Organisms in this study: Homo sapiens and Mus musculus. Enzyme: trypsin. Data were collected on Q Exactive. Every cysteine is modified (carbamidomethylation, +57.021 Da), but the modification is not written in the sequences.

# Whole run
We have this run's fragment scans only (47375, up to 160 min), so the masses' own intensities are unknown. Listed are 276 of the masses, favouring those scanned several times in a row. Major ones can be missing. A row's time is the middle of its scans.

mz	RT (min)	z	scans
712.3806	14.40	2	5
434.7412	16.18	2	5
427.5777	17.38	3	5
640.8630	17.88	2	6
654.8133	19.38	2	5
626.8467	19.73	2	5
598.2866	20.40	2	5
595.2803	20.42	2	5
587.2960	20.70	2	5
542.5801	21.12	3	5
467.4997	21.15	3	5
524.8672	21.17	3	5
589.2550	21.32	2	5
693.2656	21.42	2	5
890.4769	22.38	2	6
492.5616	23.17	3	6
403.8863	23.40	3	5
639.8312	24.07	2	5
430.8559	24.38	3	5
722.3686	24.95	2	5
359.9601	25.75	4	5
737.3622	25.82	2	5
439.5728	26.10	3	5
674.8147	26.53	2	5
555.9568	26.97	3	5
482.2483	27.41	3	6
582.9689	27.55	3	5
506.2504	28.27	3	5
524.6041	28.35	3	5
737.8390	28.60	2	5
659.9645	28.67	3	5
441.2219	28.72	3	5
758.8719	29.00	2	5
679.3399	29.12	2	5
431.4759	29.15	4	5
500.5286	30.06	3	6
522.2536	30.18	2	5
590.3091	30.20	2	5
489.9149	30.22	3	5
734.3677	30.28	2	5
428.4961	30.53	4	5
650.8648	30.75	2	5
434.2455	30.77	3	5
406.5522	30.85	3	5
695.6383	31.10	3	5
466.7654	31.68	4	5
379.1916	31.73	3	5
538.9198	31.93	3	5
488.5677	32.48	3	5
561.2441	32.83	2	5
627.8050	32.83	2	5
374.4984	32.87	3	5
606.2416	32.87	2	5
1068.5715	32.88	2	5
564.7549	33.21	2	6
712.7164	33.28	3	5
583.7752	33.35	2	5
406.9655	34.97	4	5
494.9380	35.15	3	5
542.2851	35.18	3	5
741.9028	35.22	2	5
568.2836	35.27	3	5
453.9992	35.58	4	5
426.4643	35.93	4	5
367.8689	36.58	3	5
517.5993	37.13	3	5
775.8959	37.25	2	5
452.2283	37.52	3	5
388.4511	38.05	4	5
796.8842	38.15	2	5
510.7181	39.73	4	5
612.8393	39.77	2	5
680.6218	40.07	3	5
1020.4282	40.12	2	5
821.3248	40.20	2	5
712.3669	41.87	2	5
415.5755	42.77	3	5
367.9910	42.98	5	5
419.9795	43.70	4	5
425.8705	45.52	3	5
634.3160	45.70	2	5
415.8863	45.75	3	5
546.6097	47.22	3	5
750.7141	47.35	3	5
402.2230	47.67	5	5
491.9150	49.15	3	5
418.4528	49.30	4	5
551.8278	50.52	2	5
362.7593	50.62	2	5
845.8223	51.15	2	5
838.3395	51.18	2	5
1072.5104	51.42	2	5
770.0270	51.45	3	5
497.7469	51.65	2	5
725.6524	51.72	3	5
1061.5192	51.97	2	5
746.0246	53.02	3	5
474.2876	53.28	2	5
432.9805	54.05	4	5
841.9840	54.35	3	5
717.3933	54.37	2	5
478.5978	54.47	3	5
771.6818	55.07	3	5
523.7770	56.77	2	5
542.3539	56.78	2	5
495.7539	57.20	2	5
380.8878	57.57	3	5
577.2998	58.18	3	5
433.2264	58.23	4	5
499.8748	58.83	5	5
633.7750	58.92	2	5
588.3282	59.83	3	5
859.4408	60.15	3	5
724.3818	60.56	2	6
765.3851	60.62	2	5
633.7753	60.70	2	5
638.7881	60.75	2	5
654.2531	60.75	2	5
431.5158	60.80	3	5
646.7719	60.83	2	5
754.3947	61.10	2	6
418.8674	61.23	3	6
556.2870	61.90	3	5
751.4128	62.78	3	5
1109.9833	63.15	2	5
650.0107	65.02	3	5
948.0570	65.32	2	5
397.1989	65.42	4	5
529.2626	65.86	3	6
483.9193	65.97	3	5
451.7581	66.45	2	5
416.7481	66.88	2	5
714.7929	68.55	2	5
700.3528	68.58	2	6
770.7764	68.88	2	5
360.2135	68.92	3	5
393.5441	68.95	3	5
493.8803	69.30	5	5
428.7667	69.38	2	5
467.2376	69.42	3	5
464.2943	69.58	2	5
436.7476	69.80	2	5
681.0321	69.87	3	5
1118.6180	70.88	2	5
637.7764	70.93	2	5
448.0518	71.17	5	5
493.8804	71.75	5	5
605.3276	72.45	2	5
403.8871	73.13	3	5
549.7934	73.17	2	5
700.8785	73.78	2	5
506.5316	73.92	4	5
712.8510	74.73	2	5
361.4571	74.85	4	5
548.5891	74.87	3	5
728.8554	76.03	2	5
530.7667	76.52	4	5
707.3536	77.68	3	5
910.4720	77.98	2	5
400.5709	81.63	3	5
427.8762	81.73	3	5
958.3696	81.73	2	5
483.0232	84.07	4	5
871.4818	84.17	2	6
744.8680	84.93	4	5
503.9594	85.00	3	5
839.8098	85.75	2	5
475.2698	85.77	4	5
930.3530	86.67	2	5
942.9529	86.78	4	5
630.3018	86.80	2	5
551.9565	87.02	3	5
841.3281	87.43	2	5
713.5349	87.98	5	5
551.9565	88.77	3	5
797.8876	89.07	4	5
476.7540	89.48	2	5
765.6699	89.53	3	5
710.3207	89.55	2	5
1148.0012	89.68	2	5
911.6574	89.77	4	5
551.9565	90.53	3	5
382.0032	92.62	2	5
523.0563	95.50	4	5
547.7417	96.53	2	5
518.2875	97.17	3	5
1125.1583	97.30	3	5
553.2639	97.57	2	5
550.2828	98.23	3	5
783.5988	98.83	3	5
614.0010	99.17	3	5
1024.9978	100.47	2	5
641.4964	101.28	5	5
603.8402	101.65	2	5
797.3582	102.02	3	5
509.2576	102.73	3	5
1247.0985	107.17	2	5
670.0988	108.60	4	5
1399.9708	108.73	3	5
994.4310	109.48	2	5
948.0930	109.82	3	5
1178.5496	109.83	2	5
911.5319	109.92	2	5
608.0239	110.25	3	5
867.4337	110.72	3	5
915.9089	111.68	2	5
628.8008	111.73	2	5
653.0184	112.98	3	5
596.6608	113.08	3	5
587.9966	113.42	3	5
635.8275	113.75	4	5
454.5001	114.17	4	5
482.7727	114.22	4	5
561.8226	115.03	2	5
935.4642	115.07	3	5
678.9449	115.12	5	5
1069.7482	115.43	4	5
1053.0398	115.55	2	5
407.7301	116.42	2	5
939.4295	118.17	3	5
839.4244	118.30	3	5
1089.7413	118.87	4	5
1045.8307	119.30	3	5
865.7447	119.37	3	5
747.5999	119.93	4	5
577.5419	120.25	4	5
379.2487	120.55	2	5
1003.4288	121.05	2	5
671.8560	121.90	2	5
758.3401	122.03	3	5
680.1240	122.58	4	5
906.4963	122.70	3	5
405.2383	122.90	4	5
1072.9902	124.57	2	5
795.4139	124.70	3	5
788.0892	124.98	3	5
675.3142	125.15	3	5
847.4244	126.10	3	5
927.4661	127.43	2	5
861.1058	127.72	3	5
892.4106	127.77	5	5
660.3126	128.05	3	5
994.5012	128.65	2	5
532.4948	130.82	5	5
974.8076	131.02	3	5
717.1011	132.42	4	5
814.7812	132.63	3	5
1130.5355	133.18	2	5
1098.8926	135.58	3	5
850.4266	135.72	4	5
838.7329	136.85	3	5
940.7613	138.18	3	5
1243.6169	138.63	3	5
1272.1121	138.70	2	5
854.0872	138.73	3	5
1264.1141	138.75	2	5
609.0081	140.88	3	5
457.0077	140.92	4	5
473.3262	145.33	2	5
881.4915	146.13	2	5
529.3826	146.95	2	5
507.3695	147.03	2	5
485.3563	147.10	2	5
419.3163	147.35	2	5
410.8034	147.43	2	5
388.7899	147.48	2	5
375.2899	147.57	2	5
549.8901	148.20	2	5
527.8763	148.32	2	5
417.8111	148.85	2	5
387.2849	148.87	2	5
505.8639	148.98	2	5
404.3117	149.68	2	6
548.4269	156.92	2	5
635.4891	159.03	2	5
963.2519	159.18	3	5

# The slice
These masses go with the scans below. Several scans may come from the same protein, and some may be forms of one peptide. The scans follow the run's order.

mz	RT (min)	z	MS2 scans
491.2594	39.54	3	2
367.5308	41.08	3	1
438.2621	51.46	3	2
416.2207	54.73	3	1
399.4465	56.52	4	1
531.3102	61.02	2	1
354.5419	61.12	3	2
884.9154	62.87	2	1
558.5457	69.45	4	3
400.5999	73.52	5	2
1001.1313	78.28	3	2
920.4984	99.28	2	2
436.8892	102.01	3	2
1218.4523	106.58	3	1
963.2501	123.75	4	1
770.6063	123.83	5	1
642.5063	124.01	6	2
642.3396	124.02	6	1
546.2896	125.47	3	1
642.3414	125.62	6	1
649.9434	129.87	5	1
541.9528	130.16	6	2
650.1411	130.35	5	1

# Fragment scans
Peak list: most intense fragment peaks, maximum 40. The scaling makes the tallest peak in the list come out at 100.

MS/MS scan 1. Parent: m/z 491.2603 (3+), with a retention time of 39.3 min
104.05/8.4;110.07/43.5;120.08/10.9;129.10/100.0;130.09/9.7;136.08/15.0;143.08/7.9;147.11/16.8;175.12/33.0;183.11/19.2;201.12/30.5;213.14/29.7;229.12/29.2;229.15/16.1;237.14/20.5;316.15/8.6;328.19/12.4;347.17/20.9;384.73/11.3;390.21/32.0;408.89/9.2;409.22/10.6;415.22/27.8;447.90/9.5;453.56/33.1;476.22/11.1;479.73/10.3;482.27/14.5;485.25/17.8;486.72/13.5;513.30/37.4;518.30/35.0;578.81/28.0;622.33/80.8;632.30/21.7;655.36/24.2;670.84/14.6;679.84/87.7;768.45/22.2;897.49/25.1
Fragment ions: imm M 104.05 | imm H 110.07 | y1 175.12 | a2 201.12 | b2 229.12 | b3 316.15 | y5^2+ 328.19 | int. SMK 347.17 | y6^2+ 384.73 | y3 390.21 | y10^3+ 415.22 | y11^3+ 453.56 | int. SMKE 476.22 | parent-H2O^3+ 485.25 | y8^2+ 513.30 | y4 518.30 | y9^2+ 578.81 | y10^2+ 622.33 | y5 655.36 | y11-H2O^2+ 670.84 | y11^2+ 679.84 | y6 768.45 | y7 897.49
Ranking:
#1 LDSMKELHKTNR	high, 99%

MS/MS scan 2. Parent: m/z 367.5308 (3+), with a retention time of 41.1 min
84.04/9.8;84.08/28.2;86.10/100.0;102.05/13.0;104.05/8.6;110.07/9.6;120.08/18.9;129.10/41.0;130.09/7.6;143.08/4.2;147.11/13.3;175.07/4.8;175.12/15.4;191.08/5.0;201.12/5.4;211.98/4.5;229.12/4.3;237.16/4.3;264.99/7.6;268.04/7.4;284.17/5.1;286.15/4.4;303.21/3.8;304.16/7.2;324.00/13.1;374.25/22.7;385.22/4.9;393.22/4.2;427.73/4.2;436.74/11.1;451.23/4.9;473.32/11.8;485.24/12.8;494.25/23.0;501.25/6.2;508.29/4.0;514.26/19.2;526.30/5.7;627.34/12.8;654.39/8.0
Relative to scan 1, the neutral mass is about 371.19 Da lighter. Shared peaks include scan 1's b2. Shifted by that mass, divided by the ion's charge: that scan's y4 to 147.11 (y1 here), y5 to 284.17 (y2 here), y7 to 526.30 (y4 here), y9^2+ to 393.22 (y6^2+ here), y10^2+ to 436.74 (y7^2+ here).
Fragment ions: imm E-H2O 84.04 | imm K-NH3 84.08 | imm L/I 86.10 | imm E 102.05 | imm M 104.05 | imm H 110.07 | y1-H2O 129.10 | y1-NH3 130.09 | y1 147.11 | a2 201.12 | b2 229.12 | y2 284.17 | y6^2+ 393.22 | y7-H2O^2+ 427.73 | y7^2+ 436.74 | y8-H2O^2+ 485.24 | y8^2+ 494.25 | y4-H2O 508.29 | y4 526.30 | y5 654.39
Ranking:
#1 LDSMKELHK	high, 99%
Looks chimeric with: RVEELVAKR, 3+, precursor 367.22. Ions: y1 175.12 | y2 303.21 | y3 374.25 | y4 473.32 | b4 514.26 | b5 627.34

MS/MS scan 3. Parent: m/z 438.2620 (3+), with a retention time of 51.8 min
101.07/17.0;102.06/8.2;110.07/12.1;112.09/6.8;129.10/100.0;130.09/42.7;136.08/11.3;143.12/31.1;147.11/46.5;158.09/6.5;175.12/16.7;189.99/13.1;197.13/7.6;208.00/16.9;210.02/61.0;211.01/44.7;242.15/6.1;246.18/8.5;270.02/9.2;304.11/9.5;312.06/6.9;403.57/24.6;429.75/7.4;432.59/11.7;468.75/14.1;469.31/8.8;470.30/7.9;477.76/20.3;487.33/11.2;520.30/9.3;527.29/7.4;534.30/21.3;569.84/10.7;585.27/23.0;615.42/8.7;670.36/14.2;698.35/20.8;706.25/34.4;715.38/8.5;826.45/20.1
Fragment ions: imm Q 101.07 | imm E 102.06 | imm R-NH3 112.09 | y1-H2O 129.10 | y1-NH3 130.09 | y1 147.11 | a2 158.09 | y2 246.18 | parent-NH3^3+ 432.59 | b8-H2O^2+ 468.75 | y4-H2O 469.31 | y4-NH3 470.30 | b8^2+ 477.76 | y4 487.33 | b9^2+ 534.30 | b5 585.27 | y5 615.42 | a6 670.36 | b6 698.35 | b7 826.45
Ranking:
#1 NARENIKQIVK	high, 99%

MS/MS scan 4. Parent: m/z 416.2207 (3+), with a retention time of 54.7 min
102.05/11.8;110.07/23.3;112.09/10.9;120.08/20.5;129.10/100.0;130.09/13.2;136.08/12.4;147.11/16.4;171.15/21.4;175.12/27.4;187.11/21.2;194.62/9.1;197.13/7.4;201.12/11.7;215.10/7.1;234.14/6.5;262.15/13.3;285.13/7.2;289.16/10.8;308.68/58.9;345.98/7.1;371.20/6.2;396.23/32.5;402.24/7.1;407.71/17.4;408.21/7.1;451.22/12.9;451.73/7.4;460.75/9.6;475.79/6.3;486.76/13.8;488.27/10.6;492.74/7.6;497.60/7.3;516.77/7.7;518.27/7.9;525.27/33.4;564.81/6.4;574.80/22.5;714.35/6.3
Fragment ions: imm E 102.05 | imm H 110.07 | imm F 120.08 | y1-H2O 129.10 | y1-NH3 130.09 | y1 147.11 | a2 187.11 | b2 215.10 | y2 234.14 | y3 371.20 | y9^2+ 516.77 | y4 518.27
Ranking:
#1 DVKGESLFHSK	high, 99%

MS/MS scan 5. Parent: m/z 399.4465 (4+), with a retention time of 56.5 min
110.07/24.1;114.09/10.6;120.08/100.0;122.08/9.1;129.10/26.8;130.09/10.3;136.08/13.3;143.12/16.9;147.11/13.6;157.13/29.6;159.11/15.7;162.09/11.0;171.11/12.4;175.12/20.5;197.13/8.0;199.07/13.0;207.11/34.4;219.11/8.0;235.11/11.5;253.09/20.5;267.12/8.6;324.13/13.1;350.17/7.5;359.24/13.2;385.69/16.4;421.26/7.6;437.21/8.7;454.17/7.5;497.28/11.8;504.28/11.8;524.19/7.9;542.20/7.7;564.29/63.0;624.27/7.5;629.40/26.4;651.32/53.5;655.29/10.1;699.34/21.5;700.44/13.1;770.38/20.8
Fragment ions: imm H 110.07 | y1-H2O 129.10 | y1-NH3 130.09 | y1 147.11 | a2 157.13 | b4^2+ 219.11 | int. DHA 324.13 | y6^2+ 350.17 | y7^2+ 385.69 | b4 437.21 | int. SDHN 454.17 | y4 497.28 | y6 699.34 | y7 770.38
Ranking:
#1 ALDHAMSVASDHNVK	fairly high, 90%

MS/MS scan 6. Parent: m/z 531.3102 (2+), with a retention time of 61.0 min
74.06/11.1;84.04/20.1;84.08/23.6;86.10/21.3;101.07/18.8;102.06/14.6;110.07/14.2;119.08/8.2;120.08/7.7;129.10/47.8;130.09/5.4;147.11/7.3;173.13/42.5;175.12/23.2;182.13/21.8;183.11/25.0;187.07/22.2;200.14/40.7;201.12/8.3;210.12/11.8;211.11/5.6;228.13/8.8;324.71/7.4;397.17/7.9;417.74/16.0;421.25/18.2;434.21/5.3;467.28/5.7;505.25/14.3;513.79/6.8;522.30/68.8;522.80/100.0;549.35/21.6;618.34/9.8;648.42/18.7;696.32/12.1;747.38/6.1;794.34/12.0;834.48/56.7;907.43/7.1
Fragment ions: imm E-H2O 84.04 | imm K-NH3 84.08 | a1 101.07 | imm E 102.06 | imm F 120.08 | y1 175.12 | int. GE 187.07 | a2 200.14 | b2-H2O 210.12 | b2-NH3 211.11 | b2 228.13 | y5^2+ 324.71 | b4-NH3 397.17 | y7^2+ 417.74 | y3 421.25 | y8^2+ 467.28 | parent-H2O^2+ 522.30 | parent-NH3^2+ 522.80 | y4 549.35 | y5 648.42 | y7 834.48
Ranking:
#1 QVGEVKFVR	high, 99%

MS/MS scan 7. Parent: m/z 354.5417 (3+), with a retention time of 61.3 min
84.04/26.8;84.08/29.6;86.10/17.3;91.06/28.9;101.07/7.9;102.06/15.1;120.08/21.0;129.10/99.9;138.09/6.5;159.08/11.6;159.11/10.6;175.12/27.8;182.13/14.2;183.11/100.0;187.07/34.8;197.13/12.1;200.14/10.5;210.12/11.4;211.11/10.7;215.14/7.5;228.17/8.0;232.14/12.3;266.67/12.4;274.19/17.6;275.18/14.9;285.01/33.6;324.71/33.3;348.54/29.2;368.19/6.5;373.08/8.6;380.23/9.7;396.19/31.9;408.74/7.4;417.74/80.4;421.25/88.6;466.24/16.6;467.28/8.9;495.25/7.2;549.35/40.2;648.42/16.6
Same neutral mass as scan 6, in a different charge state and at about the same time. Recurring here: that scan's y1, y3, y4, y5, y5^2+, y7^2+ and y8^2+.
Fragment ions: imm E-H2O 84.04 | imm K-NH3 84.08 | a1 101.07 | imm E 102.06 | imm F 120.08 | int. GE-CO 159.08 | y1 175.12 | int. GE 187.07 | a2 200.14 | b2-H2O 210.12 | b2-NH3 211.11 | int. VK 228.17 | y4-NH3^2+ 266.67 | y2 274.19 | y4^2+ 275.18 | y5^2+ 324.71 | parent-H2O^3+ 348.54 | y6-H2O^2+ 380.23 | b4-H2O 396.19 | y7-H2O^2+ 408.74 | y7^2+ 417.74 | y3 421.25 | y8^2+ 467.28 | b5-H2O 495.25 | y4 549.35 | y5 648.42
Ranking:
#1 QVGEVKFVR	high, 99%

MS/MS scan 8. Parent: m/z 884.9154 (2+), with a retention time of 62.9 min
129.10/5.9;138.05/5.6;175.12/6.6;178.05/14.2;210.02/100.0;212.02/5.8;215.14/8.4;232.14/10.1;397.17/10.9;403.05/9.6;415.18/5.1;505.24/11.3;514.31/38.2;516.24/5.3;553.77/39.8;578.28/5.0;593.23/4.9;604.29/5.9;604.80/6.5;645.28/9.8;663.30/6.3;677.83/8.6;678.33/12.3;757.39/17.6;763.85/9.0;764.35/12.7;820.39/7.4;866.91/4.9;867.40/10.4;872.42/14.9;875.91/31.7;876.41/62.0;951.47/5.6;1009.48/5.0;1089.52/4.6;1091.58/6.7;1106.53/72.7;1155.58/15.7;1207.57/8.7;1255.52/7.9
Fragment ions: y1 175.12 | a2 215.14 | y2 232.14 | b4-H2O 397.17 | b4 415.18 | y9^2+ 505.24 | y5 514.31 | y10^2+ 553.77 | int. PHDNE 593.23 | y11^2+ 604.29 | y11^2+ M+1 604.80 | b6-H2O 645.28 | b6 663.30 | y12^2+ 677.83 | y12^2+ M+1 678.33 | y7 757.39 | y14^2+ 763.85 | y14^2+ M+1 764.35 | y15^2+ 820.39 | y8 872.42 | parent-H2O^2+ 875.91 | parent-NH3^2+ 876.41 | y9 1009.48 | y10 1106.53 | y11 1207.57 | b11 1255.52
Ranking:
#1 ELGDFTPHDNEPGKGR	high, 99%

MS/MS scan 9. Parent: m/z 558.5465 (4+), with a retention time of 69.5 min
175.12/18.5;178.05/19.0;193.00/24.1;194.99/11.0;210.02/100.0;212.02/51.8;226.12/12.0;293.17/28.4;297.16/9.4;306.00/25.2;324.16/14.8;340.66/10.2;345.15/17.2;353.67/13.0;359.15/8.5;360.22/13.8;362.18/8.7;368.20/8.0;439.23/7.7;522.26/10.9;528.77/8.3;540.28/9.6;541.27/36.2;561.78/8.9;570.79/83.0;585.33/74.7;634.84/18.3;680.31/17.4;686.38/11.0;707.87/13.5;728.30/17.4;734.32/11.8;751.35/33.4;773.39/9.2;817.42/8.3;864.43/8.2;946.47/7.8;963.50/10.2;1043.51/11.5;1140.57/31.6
Fragment ions: int. PQ 226.12 | y6^2+ 293.17 | int. PQA 297.16 | int. PPE 324.16 | b6^2+ 340.66 | y4 360.22 | int. PQAAA 439.23 | y10^2+ 522.26 | y11-H2O^2+ 561.78 | y11^2+ 570.79 | y6 585.33 | y12^2+ 634.84 | b6 680.31 | y7 686.38 | b13^2+ 707.87 | b7-NH3 734.32 | b7 751.35 | b14^2+ 773.39 | y8 817.42 | b8 864.43 | y9 946.47 | b9 963.50 | y10 1043.51 | y11 1140.57
Ranking:
#1 INHSNNAIVKPPEMTPQAAAK	high, 99%

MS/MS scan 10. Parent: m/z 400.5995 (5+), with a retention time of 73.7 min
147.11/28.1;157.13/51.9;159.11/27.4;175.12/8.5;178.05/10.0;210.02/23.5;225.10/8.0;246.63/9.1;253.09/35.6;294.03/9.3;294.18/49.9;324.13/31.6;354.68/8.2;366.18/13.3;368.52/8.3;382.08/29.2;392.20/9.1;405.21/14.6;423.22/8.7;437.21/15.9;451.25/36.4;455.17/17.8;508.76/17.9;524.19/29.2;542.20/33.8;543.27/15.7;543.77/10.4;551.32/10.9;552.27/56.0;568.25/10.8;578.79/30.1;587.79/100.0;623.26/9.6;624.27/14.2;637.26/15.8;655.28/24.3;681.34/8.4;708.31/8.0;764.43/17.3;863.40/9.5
Compared with scan 5, the neutral mass is about 404.20 Da heavier. Recurring here: that scan's b4 and y1. Moved by the same mass, divided by the ion's charge: scan 5's y6^2+ to 552.27 (y9^2+ here), y7^2+ to 587.79 (y10^2+ here).
Fragment ions: y1 147.11 | a2 157.13 | int. DH-CO 225.10 | int. DH 253.09 | y2 294.18 | int. DHA 324.13 | int. LDH 366.18 | y9^3+ 368.52 | y10^3+ 392.20 | y3-H2O 405.21 | y3 423.22 | b4 437.21 | y7^2+ 451.25 | int. DHAM 455.17 | y8^2+ 508.76 | y9-H2O^2+ 543.27 | y9-NH3^2+ 543.77 | y4 551.32 | y9^2+ 552.27 | y10-H2O^2+ 578.79 | y10^2+ 587.79 | b7-H2O 708.31 | y6 764.43
Ranking:
#1 ALDHAMSVASDHNVKEFK	high, 99%

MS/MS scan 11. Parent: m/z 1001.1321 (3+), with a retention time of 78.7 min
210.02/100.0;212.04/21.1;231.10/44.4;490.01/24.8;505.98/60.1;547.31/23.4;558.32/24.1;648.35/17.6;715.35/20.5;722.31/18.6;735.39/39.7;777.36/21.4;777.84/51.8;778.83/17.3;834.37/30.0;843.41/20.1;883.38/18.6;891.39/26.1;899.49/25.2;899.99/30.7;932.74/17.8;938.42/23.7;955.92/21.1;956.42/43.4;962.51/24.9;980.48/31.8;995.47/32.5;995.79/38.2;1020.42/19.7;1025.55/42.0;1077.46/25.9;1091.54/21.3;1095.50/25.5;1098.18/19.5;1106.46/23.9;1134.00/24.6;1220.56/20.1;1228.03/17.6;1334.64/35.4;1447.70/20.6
Fragment ions: b2 231.10 | y5 547.31 | y6 648.35 | b6 715.35 | y7 735.39 | b13^2+ 777.84 | b14^2+ 834.37 | b7 843.41 | b15^2+ 891.39 | b16^2+ 955.92 | b16^2+ M+1 956.42 | y9 962.51 | b8 980.48 | parent-NH3^3+ 995.47 | b17^2+ 1020.42 | b18^2+ 1077.46 | y10 1091.54 | b9 1095.50 | b19^2+ 1134.00 | b21^2+ 1228.03 | y12 1334.64 | y13 1447.70
Ranking:
#1 TEENKIQHN(deam)GNCQLNEENLSTKTEAV	fairly high, 95%

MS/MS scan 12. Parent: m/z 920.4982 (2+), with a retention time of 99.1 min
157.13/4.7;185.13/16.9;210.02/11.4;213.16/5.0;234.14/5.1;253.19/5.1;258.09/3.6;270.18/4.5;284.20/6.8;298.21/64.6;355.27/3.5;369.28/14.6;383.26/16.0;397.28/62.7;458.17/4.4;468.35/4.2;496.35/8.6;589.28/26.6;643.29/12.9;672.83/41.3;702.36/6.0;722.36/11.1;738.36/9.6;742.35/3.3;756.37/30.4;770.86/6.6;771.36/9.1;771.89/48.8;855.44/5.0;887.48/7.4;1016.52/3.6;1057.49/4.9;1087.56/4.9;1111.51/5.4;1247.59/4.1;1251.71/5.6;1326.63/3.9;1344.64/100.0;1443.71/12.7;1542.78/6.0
Fragment ions: a2 157.13 | b2 185.13 | int. IV 213.16 | y2 234.14 | int. PC 258.09 | b3 298.21 | a4 369.28 | b4 397.28 | int. PCAE 458.17 | a5 468.35 | b5 496.35 | y5 589.28 | int. PCAEGK 643.29 | y12^2+ 672.83 | y6 702.36 | y13^2+ 722.36 | y14^2+ 771.89 | y8 887.48 | y9 1016.52 | y10 1087.56 | y11 1247.59 | b12 1251.71 | y12-H2O 1326.63 | y12 1344.64 | y13 1443.71 | y14 1542.78
Ranking:
#1 ALIVVPCAEGKIPEESK	high, 99%

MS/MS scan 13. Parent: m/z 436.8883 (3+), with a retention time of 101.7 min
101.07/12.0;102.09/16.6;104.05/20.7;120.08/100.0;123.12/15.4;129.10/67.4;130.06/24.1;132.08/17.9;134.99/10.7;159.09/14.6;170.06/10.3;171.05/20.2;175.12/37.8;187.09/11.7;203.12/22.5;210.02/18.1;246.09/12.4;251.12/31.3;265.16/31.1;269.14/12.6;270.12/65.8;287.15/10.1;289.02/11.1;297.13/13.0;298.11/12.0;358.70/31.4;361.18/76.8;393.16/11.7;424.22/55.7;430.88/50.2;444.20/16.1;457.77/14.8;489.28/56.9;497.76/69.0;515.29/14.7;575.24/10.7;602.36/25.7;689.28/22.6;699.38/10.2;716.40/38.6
Fragment ions: a1 101.07 | imm M 104.05 | imm F 120.08 | imm W 159.09 | y1 175.12 | int. MN 246.09 | a2 287.15 | b2-H2O 297.13 | b2-NH3 298.11 | y6^2+ 358.70 | y3 361.18 | int. FMN 393.16 | y7^2+ 424.22 | parent-H2O^3+ 430.88 | b3-H2O 444.20 | y4 489.28 | y8^2+ 497.76 | b4-H2O 575.24 | y5 602.36 | b5-H2O 689.28 | y6-NH3 699.38 | y6 716.40
Ranking:
#1 QWFMNLKGER	high, 99%

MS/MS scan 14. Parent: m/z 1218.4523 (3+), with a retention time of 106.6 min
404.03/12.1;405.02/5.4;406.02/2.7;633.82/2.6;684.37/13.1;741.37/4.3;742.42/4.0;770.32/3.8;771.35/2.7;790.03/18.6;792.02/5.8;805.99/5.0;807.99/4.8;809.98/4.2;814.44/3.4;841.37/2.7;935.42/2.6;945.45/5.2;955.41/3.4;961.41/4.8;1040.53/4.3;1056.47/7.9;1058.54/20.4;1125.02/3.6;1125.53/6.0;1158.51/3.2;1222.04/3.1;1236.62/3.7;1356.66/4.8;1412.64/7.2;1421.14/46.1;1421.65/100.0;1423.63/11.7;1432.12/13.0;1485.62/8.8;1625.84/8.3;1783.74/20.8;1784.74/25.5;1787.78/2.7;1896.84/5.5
Fragment ions: none made
Ranking: not identified

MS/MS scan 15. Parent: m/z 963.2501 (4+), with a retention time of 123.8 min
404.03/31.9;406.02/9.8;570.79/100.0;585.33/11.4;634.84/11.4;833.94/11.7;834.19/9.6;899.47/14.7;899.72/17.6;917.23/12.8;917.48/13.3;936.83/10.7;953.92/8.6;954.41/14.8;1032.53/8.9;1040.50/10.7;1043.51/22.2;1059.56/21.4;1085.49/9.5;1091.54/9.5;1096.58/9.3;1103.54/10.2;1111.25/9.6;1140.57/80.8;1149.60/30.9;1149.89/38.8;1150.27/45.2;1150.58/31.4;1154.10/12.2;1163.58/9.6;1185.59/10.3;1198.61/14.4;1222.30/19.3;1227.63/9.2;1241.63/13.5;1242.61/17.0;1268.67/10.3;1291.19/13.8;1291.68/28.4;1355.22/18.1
Fragment ions: y11^2+ 570.79 | y6 585.33 | y12^2+ 634.84 | y10 1043.51 | y20^2+ 1059.56 | y31^3+ 1111.25 | y11 1140.57 | y32^3+ 1149.60 | y33^3+ 1198.61 | y34^3+ 1222.30 | b23^2+ 1241.63 | y12 1268.67 | b24^2+ 1291.19 | b25^2+ 1355.22
Ranking:
#1 ALAFN(deam)GVMFGDRPLKINHSNNAIVKPPEMTPQAAAK picked at isotope +1	low, 55%
#2 ALAFNGVMFGDRPLKINHSNN(deam)AIVKPPEMTPQAAAK picked at isotope +1	very low, 20%
#3 ALAFNGVMFGDRPLKIN(deam)HSNNAIVKPPEMTPQAAAK picked at isotope +1	very low, 10%
#4 ALAFNGVMFGDRPLKINHSN(deam)NAIVKPPEMTPQAAAK picked at isotope +1	very low, 5%

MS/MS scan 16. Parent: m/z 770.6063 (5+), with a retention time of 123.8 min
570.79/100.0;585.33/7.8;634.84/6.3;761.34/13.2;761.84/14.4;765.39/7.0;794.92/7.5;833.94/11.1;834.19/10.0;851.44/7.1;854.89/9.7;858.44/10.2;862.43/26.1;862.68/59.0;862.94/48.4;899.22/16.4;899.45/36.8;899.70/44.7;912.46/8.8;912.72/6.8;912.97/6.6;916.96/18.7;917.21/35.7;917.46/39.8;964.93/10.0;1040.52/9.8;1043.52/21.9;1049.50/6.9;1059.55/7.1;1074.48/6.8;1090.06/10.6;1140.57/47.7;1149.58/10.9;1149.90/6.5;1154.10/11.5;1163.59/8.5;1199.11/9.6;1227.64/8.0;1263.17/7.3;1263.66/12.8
Fragment ions: y11^2+ 570.79 | y6 585.33 | y12^2+ 634.84 | y10 1043.52 | y11 1140.57 | b21^2+ 1149.58
Ranking:
#1 ALAFN(deam)GVMFGDRPLKINHSNNAIVKPPEMTPQAAAK	very low, 20%
#2 ALAFNGVMFGDRPLKINHSNN(deam)AIVKPPEMTPQAAAK	very low, 10%
#3 anything else	medium, 70%
These differ only in where the modification sits.

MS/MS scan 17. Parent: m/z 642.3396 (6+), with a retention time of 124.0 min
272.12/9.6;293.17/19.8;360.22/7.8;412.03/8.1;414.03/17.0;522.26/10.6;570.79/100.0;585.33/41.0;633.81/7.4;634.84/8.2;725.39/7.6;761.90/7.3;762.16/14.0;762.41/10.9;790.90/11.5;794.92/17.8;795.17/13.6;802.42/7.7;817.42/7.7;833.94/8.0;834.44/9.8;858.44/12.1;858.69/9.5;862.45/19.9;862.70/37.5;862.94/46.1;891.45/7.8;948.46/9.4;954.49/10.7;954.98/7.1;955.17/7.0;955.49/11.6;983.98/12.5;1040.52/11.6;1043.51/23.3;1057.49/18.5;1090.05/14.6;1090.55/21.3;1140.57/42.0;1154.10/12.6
Fragment ions: int. N(deam)GV 272.12 | y6^2+ 293.17 | y4 360.22 | y10^2+ 522.26 | y11^2+ 570.79 | y6 585.33 | y12^2+ 634.84 | y8 817.42 | y10 1043.51 | y11 1140.57
Ranking:
#1 ALAFN(deam)GVMFGDRPLKINHSNNAIVKPPEMTPQAAAK	very low, 25%
#2 ALAFNGVMFGDRPLKINHSNN(deam)AIVKPPEMTPQAAAK	very low, 15%
#3 ALAFNGVMFGDRPLKIN(deam)HSNNAIVKPPEMTPQAAAK	very low, 5%
#4 anything else	low, 55%
These differ only in where the modification sits.

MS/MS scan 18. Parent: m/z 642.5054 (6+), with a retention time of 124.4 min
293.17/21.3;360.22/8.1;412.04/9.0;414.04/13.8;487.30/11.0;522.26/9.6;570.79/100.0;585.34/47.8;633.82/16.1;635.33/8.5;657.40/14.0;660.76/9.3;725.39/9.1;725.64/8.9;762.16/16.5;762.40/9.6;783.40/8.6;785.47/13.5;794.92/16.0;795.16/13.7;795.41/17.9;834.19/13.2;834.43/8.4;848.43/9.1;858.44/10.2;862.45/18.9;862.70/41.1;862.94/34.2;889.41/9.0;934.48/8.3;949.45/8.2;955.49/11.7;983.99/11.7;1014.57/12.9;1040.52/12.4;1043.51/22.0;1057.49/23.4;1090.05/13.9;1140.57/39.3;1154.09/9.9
Fragment ions: y6^2+ 293.17 | y4 360.22 | y10^2+ 522.26 | y11^2+ 570.79 | y6 585.34 | y10 1043.51 | y11 1140.57
Ranking:
#1 ALAFN(deam)GVMFGDRPLKINHSNNAIVKPPEMTPQAAAK picked at isotope +1	very low, 25%
#2 ALAFNGVMFGDRPLKINHSN(deam)NAIVKPPEMTPQAAAK picked at isotope +1	very low, 15%
#3 ALAFNGVMFGDRPLKINHSNN(deam)AIVKPPEMTPQAAAK picked at isotope +1	very low, 15%
#4 anything else	low, 45%

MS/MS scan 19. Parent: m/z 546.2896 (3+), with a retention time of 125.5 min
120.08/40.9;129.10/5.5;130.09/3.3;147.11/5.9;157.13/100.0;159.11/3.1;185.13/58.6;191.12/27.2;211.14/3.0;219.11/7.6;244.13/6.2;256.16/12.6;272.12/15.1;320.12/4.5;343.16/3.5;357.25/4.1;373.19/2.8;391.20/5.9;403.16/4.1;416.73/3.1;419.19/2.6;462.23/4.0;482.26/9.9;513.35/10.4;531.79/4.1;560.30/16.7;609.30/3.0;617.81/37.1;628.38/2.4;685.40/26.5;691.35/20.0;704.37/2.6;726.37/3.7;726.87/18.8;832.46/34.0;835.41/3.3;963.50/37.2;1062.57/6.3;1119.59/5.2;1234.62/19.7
Fragment ions: imm F 120.08 | y1-H2O 129.10 | y1-NH3 130.09 | y1 147.11 | a2 157.13 | b2 185.13 | int. AF-CO 191.12 | int. PL 211.14 | int. AF 219.11 | b3 256.16 | int. N(deam)GV 272.12 | int. FN(deam)G 320.12 | y3 357.25 | int. N(deam)GVM 403.16 | y7^2+ 416.73 | int. FN(deam)GV 419.19 | y8^2+ 482.26 | y4 513.35 | y9^2+ 531.79 | y10^2+ 560.30 | y11-NH3^2+ 609.30 | y11^2+ 617.81 | y5 628.38 | y6 685.40 | y12^2+ 691.35 | y13^2+ 726.87 | y7 832.46 | y8 963.50 | y9 1062.57 | y10 1119.59 | y11 1234.62
Ranking:
#1 ALAFN(deam)GVMFGDRPLK	high, 99%

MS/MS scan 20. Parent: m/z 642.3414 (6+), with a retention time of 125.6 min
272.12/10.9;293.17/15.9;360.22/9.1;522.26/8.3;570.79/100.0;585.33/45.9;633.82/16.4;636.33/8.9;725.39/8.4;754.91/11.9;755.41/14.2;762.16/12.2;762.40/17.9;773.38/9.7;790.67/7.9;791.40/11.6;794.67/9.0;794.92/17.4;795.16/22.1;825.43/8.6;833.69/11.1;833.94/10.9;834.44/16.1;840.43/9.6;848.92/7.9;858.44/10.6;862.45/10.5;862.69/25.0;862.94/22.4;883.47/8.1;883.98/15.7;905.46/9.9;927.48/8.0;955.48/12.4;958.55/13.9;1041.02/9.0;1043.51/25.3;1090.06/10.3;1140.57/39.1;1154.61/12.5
Fragment ions: y6^2+ 293.17 | y4 360.22 | y10^2+ 522.26 | y11^2+ 570.79 | y6 585.33 | y10 1043.51 | y11 1140.57
Ranking:
#1 ALAFNGVMFGDRPLKINHSNNAIVKPPEMTPQAAAK picked at isotope +1	very low, 35%
#2 ALAFN(deam)GVMFGDRPLKINHSNNAIVKPPEMTPQAAAK	very low, 15%
#3 ALAFNGVMFGDRPLKINHSNN(deam)AIVKPPEMTPQAAAK	very low, 5%
#4 anything else	low, 45%
Either deamidation, or the instrument picked a heavier isotope.

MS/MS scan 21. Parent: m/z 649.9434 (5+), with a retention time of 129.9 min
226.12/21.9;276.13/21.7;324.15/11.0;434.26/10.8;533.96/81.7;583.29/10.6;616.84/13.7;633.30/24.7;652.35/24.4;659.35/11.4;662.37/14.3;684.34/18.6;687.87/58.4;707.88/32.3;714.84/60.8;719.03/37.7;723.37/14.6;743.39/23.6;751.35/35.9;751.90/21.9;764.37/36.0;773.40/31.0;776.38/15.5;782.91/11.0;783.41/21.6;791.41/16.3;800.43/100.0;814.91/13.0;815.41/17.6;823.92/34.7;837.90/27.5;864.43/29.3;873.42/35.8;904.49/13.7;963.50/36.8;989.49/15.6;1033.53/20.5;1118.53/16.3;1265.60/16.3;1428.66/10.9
Relative to scan 9, this peptide measures about 1014.52 Da heavier. Shared peaks include scan 9's b7, b8, b9, b13^2+ and b14^2+. Moved by the same mass, divided by the ion's charge: that scan's y6^2+ to 800.43 (y14^2+ here).
Fragment ions: int. PQ 226.12 | int. PPE 324.15 | y3 434.26 | y14^3+ 533.96 | y10^2+ 616.84 | y11^2+ 652.35 | y5 662.37 | y12^2+ 687.87 | b13^2+ 707.88 | y19^3+ 719.03 | y13-NH3^2+ 743.39 | b7 751.35 | y13^2+ 751.90 | b14^2+ 773.40 | y6 791.41 | y14^2+ 800.43 | b15-H2O^2+ 814.91 | b15-NH3^2+ 815.41 | b15^2+ 823.92 | b8 864.43 | y7 904.49 | b9 963.50 | y8 1033.53
Ranking:
#1 INHSNNAIVKPPEMTPQAAAKELEEVMKR	high, 99%
Looks chimeric with: GFAFVYFENVDDAKEAK, 3+, precursor 650.65. Ions: b3 276.13 | y7 776.38 | y9 989.49 | y10 1118.53 | y11 1265.60 | y12 1428.66

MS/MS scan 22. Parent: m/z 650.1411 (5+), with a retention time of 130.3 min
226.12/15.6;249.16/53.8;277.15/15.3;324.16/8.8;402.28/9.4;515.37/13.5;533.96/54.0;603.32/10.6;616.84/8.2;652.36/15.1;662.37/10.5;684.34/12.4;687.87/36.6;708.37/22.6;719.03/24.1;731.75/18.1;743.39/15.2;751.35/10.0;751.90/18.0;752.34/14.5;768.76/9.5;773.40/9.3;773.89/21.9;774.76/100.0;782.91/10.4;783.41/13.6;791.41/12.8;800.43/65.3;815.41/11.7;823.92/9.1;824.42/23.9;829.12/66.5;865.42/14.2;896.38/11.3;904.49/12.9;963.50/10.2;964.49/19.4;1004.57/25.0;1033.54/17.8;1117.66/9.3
Fragment ions: int. PQ 226.12 | int. PPE 324.16 | y14^3+ 533.96 | y10^2+ 616.84 | y11^2+ 652.36 | y5 662.37 | y12^2+ 687.87 | b13^2+ 708.37 | y19^3+ 719.03 | y13-NH3^2+ 743.39 | y13^2+ 751.90 | b7 752.34 | y6-H2O 773.40 | b14^2+ 773.89 | y6 791.41 | y14^2+ 800.43 | b15-H2O^2+ 815.41 | b15^2+ 824.42 | b8 865.42 | y7 904.49 | b9 964.49 | y8 1033.54
Ranking:
#1 INHSN(deam)NAIVKPPEMTPQAAAKELEEVMKR	very low, 30%
#2 IN(deam)HSNNAIVKPPEMTPQAAAKELEEVMKR	very low, 30%
#3 INHSNN(deam)AIVKPPEMTPQAAAKELEEVMKR	very low, 30%
These differ only in where the modification sits.

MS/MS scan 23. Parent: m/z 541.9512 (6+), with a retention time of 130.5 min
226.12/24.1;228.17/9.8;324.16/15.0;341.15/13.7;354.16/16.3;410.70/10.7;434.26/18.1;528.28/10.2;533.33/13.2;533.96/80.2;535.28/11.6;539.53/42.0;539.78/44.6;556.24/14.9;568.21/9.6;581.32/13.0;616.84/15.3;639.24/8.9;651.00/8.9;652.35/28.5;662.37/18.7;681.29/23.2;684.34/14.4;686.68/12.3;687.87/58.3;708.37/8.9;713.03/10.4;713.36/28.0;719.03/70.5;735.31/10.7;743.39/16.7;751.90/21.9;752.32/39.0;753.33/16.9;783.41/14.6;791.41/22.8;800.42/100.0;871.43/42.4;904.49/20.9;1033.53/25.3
Fragment ions: int. PQ 226.12 | int. VK 228.17 | int. PPE 324.16 | b6^2+ 341.15 | y3 434.26 | y4 533.33 | y14^3+ 533.96 | int. PPEMT 556.24 | y9^2+ 581.32 | y10^2+ 616.84 | y11^2+ 652.35 | y5 662.37 | b6 681.29 | y18^3+ 686.68 | y12^2+ 687.87 | b13^2+ 708.37 | y19^3+ 719.03 | b7-NH3 735.31 | y13-NH3^2+ 743.39 | y13^2+ 751.90 | y6 791.41 | y7 904.49 | y8 1033.53
Ranking:
#1 IN(deam)HSNNAIVKPPEMTPQAAAKELEEVMKR	low, 40%
#2 INHSN(deam)NAIVKPPEMTPQAAAKELEEVMKR	very low, 30%
#3 INHSNN(deam)AIVKPPEMTPQAAAKELEEVMKR	very low, 25%
These differ only in where the modification sits.

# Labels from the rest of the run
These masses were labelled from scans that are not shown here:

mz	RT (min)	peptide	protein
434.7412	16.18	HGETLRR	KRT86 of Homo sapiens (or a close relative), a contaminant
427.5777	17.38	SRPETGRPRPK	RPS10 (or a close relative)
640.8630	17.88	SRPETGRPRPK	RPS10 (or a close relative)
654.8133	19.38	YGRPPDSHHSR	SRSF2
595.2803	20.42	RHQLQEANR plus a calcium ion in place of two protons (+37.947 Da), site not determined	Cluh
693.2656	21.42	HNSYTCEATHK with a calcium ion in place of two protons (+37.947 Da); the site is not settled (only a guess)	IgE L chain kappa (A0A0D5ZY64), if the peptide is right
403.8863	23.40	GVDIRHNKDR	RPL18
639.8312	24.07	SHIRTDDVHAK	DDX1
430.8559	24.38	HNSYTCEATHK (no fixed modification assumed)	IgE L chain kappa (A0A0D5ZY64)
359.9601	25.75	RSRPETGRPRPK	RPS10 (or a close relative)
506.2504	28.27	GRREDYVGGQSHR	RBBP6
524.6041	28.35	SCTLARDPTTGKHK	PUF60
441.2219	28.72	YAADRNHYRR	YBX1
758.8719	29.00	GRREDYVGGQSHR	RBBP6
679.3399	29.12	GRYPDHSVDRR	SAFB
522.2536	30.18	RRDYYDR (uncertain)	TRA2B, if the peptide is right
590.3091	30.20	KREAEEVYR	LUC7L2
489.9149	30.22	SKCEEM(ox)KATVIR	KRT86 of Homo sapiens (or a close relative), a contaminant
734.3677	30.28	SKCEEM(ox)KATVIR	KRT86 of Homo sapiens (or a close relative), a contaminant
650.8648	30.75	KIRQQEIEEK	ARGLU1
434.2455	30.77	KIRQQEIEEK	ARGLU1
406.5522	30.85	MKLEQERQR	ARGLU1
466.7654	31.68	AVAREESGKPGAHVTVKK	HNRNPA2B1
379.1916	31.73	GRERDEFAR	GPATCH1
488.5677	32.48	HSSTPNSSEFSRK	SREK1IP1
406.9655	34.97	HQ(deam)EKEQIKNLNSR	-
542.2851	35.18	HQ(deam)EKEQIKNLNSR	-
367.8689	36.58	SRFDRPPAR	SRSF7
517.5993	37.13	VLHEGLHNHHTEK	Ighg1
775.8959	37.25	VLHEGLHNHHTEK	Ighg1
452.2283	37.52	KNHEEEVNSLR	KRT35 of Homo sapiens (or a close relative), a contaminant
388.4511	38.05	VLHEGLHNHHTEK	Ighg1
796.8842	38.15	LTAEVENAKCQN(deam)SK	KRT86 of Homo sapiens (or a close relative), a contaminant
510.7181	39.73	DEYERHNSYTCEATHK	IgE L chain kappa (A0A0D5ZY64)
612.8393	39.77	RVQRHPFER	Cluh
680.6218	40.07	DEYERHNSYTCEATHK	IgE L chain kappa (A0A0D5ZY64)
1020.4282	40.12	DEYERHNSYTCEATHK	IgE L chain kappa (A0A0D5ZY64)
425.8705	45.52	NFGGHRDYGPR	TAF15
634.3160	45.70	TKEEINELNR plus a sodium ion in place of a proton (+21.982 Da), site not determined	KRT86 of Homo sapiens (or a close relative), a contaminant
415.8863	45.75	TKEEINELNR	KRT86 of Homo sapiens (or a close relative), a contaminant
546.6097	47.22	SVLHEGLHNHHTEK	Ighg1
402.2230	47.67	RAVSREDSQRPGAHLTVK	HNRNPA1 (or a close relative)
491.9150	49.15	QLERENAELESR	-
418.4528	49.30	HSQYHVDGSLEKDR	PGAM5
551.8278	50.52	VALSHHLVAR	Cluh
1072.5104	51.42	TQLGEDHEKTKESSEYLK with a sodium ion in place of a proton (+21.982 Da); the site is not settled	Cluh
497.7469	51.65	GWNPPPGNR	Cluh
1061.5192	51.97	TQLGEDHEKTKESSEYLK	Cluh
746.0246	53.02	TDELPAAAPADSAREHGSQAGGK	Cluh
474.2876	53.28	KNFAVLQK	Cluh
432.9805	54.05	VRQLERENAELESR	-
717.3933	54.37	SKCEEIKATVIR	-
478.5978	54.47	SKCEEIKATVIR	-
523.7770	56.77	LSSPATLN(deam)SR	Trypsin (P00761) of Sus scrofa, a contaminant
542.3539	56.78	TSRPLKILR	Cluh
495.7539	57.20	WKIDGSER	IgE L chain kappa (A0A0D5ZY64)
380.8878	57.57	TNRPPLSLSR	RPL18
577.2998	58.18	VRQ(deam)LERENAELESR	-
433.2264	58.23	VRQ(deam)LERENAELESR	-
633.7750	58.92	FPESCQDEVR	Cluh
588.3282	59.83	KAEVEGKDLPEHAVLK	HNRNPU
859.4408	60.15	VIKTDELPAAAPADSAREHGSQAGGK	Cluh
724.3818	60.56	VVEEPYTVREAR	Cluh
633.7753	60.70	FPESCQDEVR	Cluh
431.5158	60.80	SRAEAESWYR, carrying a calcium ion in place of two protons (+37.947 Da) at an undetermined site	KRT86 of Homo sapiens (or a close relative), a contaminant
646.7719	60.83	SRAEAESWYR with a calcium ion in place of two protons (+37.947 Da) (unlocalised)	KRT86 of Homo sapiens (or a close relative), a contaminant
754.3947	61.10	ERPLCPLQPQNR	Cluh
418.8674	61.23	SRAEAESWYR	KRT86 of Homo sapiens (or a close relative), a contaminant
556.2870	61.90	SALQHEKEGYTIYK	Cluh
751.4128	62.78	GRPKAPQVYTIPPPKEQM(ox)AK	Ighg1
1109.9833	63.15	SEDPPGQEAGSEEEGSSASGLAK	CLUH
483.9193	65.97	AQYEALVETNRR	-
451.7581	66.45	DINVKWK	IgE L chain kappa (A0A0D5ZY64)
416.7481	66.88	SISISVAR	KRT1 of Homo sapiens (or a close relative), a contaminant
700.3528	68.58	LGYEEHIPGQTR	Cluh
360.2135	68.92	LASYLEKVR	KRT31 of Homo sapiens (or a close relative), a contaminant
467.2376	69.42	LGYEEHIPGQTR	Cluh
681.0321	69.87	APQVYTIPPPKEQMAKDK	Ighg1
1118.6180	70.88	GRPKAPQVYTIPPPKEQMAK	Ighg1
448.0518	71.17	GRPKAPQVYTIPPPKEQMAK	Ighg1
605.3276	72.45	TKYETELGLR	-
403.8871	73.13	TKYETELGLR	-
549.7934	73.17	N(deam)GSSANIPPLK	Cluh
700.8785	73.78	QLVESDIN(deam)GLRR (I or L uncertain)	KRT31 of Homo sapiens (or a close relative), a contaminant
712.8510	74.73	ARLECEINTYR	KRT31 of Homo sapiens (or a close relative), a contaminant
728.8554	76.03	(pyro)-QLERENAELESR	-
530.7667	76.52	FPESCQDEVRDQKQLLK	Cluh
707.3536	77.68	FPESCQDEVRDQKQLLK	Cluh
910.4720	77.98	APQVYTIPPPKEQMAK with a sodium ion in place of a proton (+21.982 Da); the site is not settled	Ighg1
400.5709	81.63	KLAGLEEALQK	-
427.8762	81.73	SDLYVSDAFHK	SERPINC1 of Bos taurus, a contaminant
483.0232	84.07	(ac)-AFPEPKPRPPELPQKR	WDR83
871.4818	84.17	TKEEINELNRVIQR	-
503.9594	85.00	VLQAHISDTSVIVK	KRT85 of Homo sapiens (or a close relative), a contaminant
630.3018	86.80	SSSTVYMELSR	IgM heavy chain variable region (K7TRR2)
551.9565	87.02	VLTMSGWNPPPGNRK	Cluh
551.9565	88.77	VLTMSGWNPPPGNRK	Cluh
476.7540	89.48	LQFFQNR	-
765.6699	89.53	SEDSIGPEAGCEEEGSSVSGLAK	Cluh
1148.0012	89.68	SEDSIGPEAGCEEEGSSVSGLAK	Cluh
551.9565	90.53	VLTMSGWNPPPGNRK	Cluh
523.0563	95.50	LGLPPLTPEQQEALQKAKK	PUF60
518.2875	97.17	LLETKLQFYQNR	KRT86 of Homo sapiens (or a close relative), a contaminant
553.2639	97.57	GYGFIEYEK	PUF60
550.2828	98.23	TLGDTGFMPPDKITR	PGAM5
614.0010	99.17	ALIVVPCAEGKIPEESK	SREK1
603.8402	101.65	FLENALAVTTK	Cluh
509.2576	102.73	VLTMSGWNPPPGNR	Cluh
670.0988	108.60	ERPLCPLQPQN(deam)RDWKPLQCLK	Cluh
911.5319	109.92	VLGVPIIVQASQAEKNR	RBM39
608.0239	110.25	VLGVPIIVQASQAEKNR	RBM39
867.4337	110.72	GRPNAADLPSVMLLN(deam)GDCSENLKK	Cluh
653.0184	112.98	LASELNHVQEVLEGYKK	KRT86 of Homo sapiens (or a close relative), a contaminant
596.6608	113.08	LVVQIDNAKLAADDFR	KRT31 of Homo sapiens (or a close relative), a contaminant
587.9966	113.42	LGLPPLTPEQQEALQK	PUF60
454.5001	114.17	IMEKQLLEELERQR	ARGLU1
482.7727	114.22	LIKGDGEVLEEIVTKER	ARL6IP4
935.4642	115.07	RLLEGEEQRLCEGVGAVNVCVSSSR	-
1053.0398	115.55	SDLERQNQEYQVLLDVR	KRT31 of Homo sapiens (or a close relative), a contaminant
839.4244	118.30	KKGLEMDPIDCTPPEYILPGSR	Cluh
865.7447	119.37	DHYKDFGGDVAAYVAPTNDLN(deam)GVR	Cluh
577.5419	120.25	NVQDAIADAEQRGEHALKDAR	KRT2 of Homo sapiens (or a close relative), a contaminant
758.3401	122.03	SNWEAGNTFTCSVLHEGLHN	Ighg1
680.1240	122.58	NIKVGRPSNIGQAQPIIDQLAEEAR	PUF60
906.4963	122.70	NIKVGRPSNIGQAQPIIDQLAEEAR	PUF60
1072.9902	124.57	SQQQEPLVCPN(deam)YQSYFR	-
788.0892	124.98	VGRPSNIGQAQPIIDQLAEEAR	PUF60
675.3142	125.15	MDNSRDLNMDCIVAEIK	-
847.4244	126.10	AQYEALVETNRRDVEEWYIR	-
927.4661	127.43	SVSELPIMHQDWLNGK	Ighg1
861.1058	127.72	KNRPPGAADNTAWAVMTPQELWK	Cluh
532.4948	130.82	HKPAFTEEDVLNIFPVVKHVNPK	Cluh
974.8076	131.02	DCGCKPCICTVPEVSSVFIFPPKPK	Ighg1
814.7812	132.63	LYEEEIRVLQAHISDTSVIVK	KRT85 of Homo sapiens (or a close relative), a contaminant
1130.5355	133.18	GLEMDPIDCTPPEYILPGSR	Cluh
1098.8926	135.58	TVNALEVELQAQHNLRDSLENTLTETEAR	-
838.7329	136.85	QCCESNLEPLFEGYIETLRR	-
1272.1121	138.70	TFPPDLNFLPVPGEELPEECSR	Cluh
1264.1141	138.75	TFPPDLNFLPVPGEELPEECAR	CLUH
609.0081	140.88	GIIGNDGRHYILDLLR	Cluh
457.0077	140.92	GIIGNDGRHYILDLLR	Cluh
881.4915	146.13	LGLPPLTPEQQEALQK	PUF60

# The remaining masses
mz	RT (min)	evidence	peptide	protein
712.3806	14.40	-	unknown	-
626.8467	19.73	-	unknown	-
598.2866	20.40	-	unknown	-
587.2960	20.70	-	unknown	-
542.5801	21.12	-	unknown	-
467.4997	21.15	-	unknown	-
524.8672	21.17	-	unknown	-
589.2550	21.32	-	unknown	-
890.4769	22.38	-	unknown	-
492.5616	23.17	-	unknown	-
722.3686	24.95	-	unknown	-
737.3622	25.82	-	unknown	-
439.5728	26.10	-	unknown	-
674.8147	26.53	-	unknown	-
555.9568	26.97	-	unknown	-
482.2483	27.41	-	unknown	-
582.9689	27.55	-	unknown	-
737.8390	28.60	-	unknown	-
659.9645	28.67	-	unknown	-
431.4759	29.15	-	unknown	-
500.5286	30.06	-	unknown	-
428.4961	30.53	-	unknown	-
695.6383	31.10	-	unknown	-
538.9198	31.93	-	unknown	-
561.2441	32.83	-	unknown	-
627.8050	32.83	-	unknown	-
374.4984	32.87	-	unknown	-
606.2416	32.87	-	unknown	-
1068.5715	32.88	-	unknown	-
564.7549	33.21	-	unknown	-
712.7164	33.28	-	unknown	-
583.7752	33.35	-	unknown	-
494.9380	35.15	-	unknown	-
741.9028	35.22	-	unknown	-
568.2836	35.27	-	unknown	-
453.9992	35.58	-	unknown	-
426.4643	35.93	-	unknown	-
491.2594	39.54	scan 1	LDSMKELHKTNR	PAXBP1
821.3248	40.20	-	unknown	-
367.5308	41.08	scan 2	LDSMKELHK	PAXBP1
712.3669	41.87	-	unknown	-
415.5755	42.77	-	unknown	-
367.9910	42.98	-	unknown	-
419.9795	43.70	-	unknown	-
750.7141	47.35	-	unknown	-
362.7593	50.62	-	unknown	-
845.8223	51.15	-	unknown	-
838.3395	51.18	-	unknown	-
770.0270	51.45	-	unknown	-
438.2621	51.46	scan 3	NARENIKQIVK	PAXBP1
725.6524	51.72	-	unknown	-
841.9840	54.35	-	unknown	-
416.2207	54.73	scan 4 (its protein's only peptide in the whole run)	DVKGESLFHSK	EPCAM (rests on one peptide)
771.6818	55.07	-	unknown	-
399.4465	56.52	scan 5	ALDHAMSVASDHNVK	PAXBP1
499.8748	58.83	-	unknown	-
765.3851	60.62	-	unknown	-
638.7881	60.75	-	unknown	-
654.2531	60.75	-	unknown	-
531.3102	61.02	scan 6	QVGEVKFVR	SREK1 (or a close relative)
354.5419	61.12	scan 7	QVGEVKFVR	SREK1 (or a close relative)
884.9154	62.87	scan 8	ELGDFTPHDNEPGKGR	PAXBP1
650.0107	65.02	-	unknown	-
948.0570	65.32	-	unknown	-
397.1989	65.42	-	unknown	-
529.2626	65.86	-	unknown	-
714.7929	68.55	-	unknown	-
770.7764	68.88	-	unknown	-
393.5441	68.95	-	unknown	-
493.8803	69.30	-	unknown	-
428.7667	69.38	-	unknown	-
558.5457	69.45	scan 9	INHSNNAIVKPPEMTPQAAAK	SREK1 (or a close relative)
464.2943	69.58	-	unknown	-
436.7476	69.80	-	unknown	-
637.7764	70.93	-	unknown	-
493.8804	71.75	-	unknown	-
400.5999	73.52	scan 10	ALDHAMSVASDHNVKEFK	PAXBP1
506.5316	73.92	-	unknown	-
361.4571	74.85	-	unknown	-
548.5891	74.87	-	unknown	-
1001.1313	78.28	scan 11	TEENKIQHN(deam)GNCQLNEENLSTKTEAV	SREK1 (or a close relative)
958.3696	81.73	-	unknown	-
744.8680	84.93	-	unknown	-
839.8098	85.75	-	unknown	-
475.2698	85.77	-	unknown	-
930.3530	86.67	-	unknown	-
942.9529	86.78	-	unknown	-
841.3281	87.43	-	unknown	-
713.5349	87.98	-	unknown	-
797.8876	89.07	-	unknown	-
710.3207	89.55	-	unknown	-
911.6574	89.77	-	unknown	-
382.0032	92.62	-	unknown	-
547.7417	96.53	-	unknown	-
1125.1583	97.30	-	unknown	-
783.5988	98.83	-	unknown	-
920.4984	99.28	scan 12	ALIVVPCAEGKIPEESK	SREK1
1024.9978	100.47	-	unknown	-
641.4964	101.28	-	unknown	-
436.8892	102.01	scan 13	QWFMNLKGER	PAXBP1
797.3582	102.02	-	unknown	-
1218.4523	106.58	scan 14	unknown	-
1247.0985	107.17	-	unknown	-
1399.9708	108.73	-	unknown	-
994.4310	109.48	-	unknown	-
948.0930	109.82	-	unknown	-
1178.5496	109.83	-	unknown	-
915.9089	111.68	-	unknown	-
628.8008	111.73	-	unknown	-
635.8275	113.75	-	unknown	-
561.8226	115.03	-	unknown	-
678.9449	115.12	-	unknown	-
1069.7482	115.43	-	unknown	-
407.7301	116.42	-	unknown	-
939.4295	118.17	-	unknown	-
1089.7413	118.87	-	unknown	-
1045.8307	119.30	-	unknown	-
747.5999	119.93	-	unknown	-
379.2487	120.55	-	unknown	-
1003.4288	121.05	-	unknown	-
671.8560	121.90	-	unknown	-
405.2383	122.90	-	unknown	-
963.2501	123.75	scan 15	ALAFN(deam)GVMFGDRPLKINHSNNAIVKPPEMTPQAAAK picked at isotope +1 (uncertain)	SREK1 (or a close relative)
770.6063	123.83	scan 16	ALAFN(deam)GVMFGDRPLKINHSNNAIVKPPEMTPQAAAK (only a guess)	SREK1 (or a close relative), if the peptide is right
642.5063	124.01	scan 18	ALAFN(deam)GVMFGDRPLKINHSNNAIVKPPEMTPQAAAK picked at isotope +1 (only a guess)	SREK1 (or a close relative), if the peptide is right
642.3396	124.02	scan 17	ALAFN(deam)GVMFGDRPLKINHSNNAIVKPPEMTPQAAAK (only a guess)	SREK1 (or a close relative), if the peptide is right
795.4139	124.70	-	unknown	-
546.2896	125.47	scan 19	ALAFN(deam)GVMFGDRPLK	SREK1 (or a close relative)
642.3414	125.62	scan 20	ALAFNGVMFGDRPLKINHSNNAIVKPPEMTPQAAAK picked at isotope +1 (only a guess)	SREK1 (or a close relative), if the peptide is right
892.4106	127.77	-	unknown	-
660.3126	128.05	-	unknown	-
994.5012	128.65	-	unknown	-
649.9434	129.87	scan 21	INHSNNAIVKPPEMTPQAAAKELEEVMKR	SREK1 (or a close relative)
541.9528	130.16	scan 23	IN(deam)HSNNAIVKPPEMTPQAAAKELEEVMKR (site uncertain)	SREK1 (or a close relative)
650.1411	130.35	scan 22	INHSN(deam)NAIVKPPEMTPQAAAKELEEVMKR (site uncertain)	SREK1 (or a close relative)
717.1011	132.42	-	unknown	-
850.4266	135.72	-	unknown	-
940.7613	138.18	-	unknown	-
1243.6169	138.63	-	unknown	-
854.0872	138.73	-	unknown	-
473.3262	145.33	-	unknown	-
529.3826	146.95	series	probably a PEG-type polymer or detergent, in a series with steps of C2H4O	-
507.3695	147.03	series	probably a PEG-type polymer or detergent, in a series with steps of C2H4O	-
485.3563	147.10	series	probably a PEG-type polymer or detergent, in a series with steps of C2H4O	-
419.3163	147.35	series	probably a PEG-type polymer or detergent, in a series with steps of C2H4O	-
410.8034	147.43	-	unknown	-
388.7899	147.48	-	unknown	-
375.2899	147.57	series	probably a PEG-type polymer or detergent, in a series with steps of C2H4O	-
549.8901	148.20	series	probably a PEG-type polymer or detergent, in a series with steps of C2H4O	-
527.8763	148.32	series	probably a PEG-type polymer or detergent, in a series with steps of C2H4O	-
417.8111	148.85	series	probably a PEG-type polymer or detergent, in a series with steps of C2H4O	-
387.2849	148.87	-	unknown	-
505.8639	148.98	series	probably a PEG-type polymer or detergent, in a series with steps of C2H4O	-
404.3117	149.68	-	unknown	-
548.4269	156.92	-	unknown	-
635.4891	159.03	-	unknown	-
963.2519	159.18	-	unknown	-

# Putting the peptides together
- Scans 1, 2, 3, 5, 8, 10 and 13: 7 peptides of PAX3- and PAX7-binding protein 1 (PAXBP1, Q9Y5B6, Homo sapiens). These scans cover residues 237-252, 399-410, 835-844, 877-887 and 894-911 of its 917 residues.
- Scans 6, 7, 9, 11, 12, 15, 19, 21, 22 and 23: 7 peptides of Isoform 2 of Splicing regulatory glutamine/lysine-rich protein 1 (SREK1, Q8WXA9-2, Homo sapiens). These scans cover residues 90-106, 205-213, 238-281 and 599-624 of its 624 residues. 6 of the peptides could also come from a close relative. Scans 16, 17, 18 and 20 may belong here too.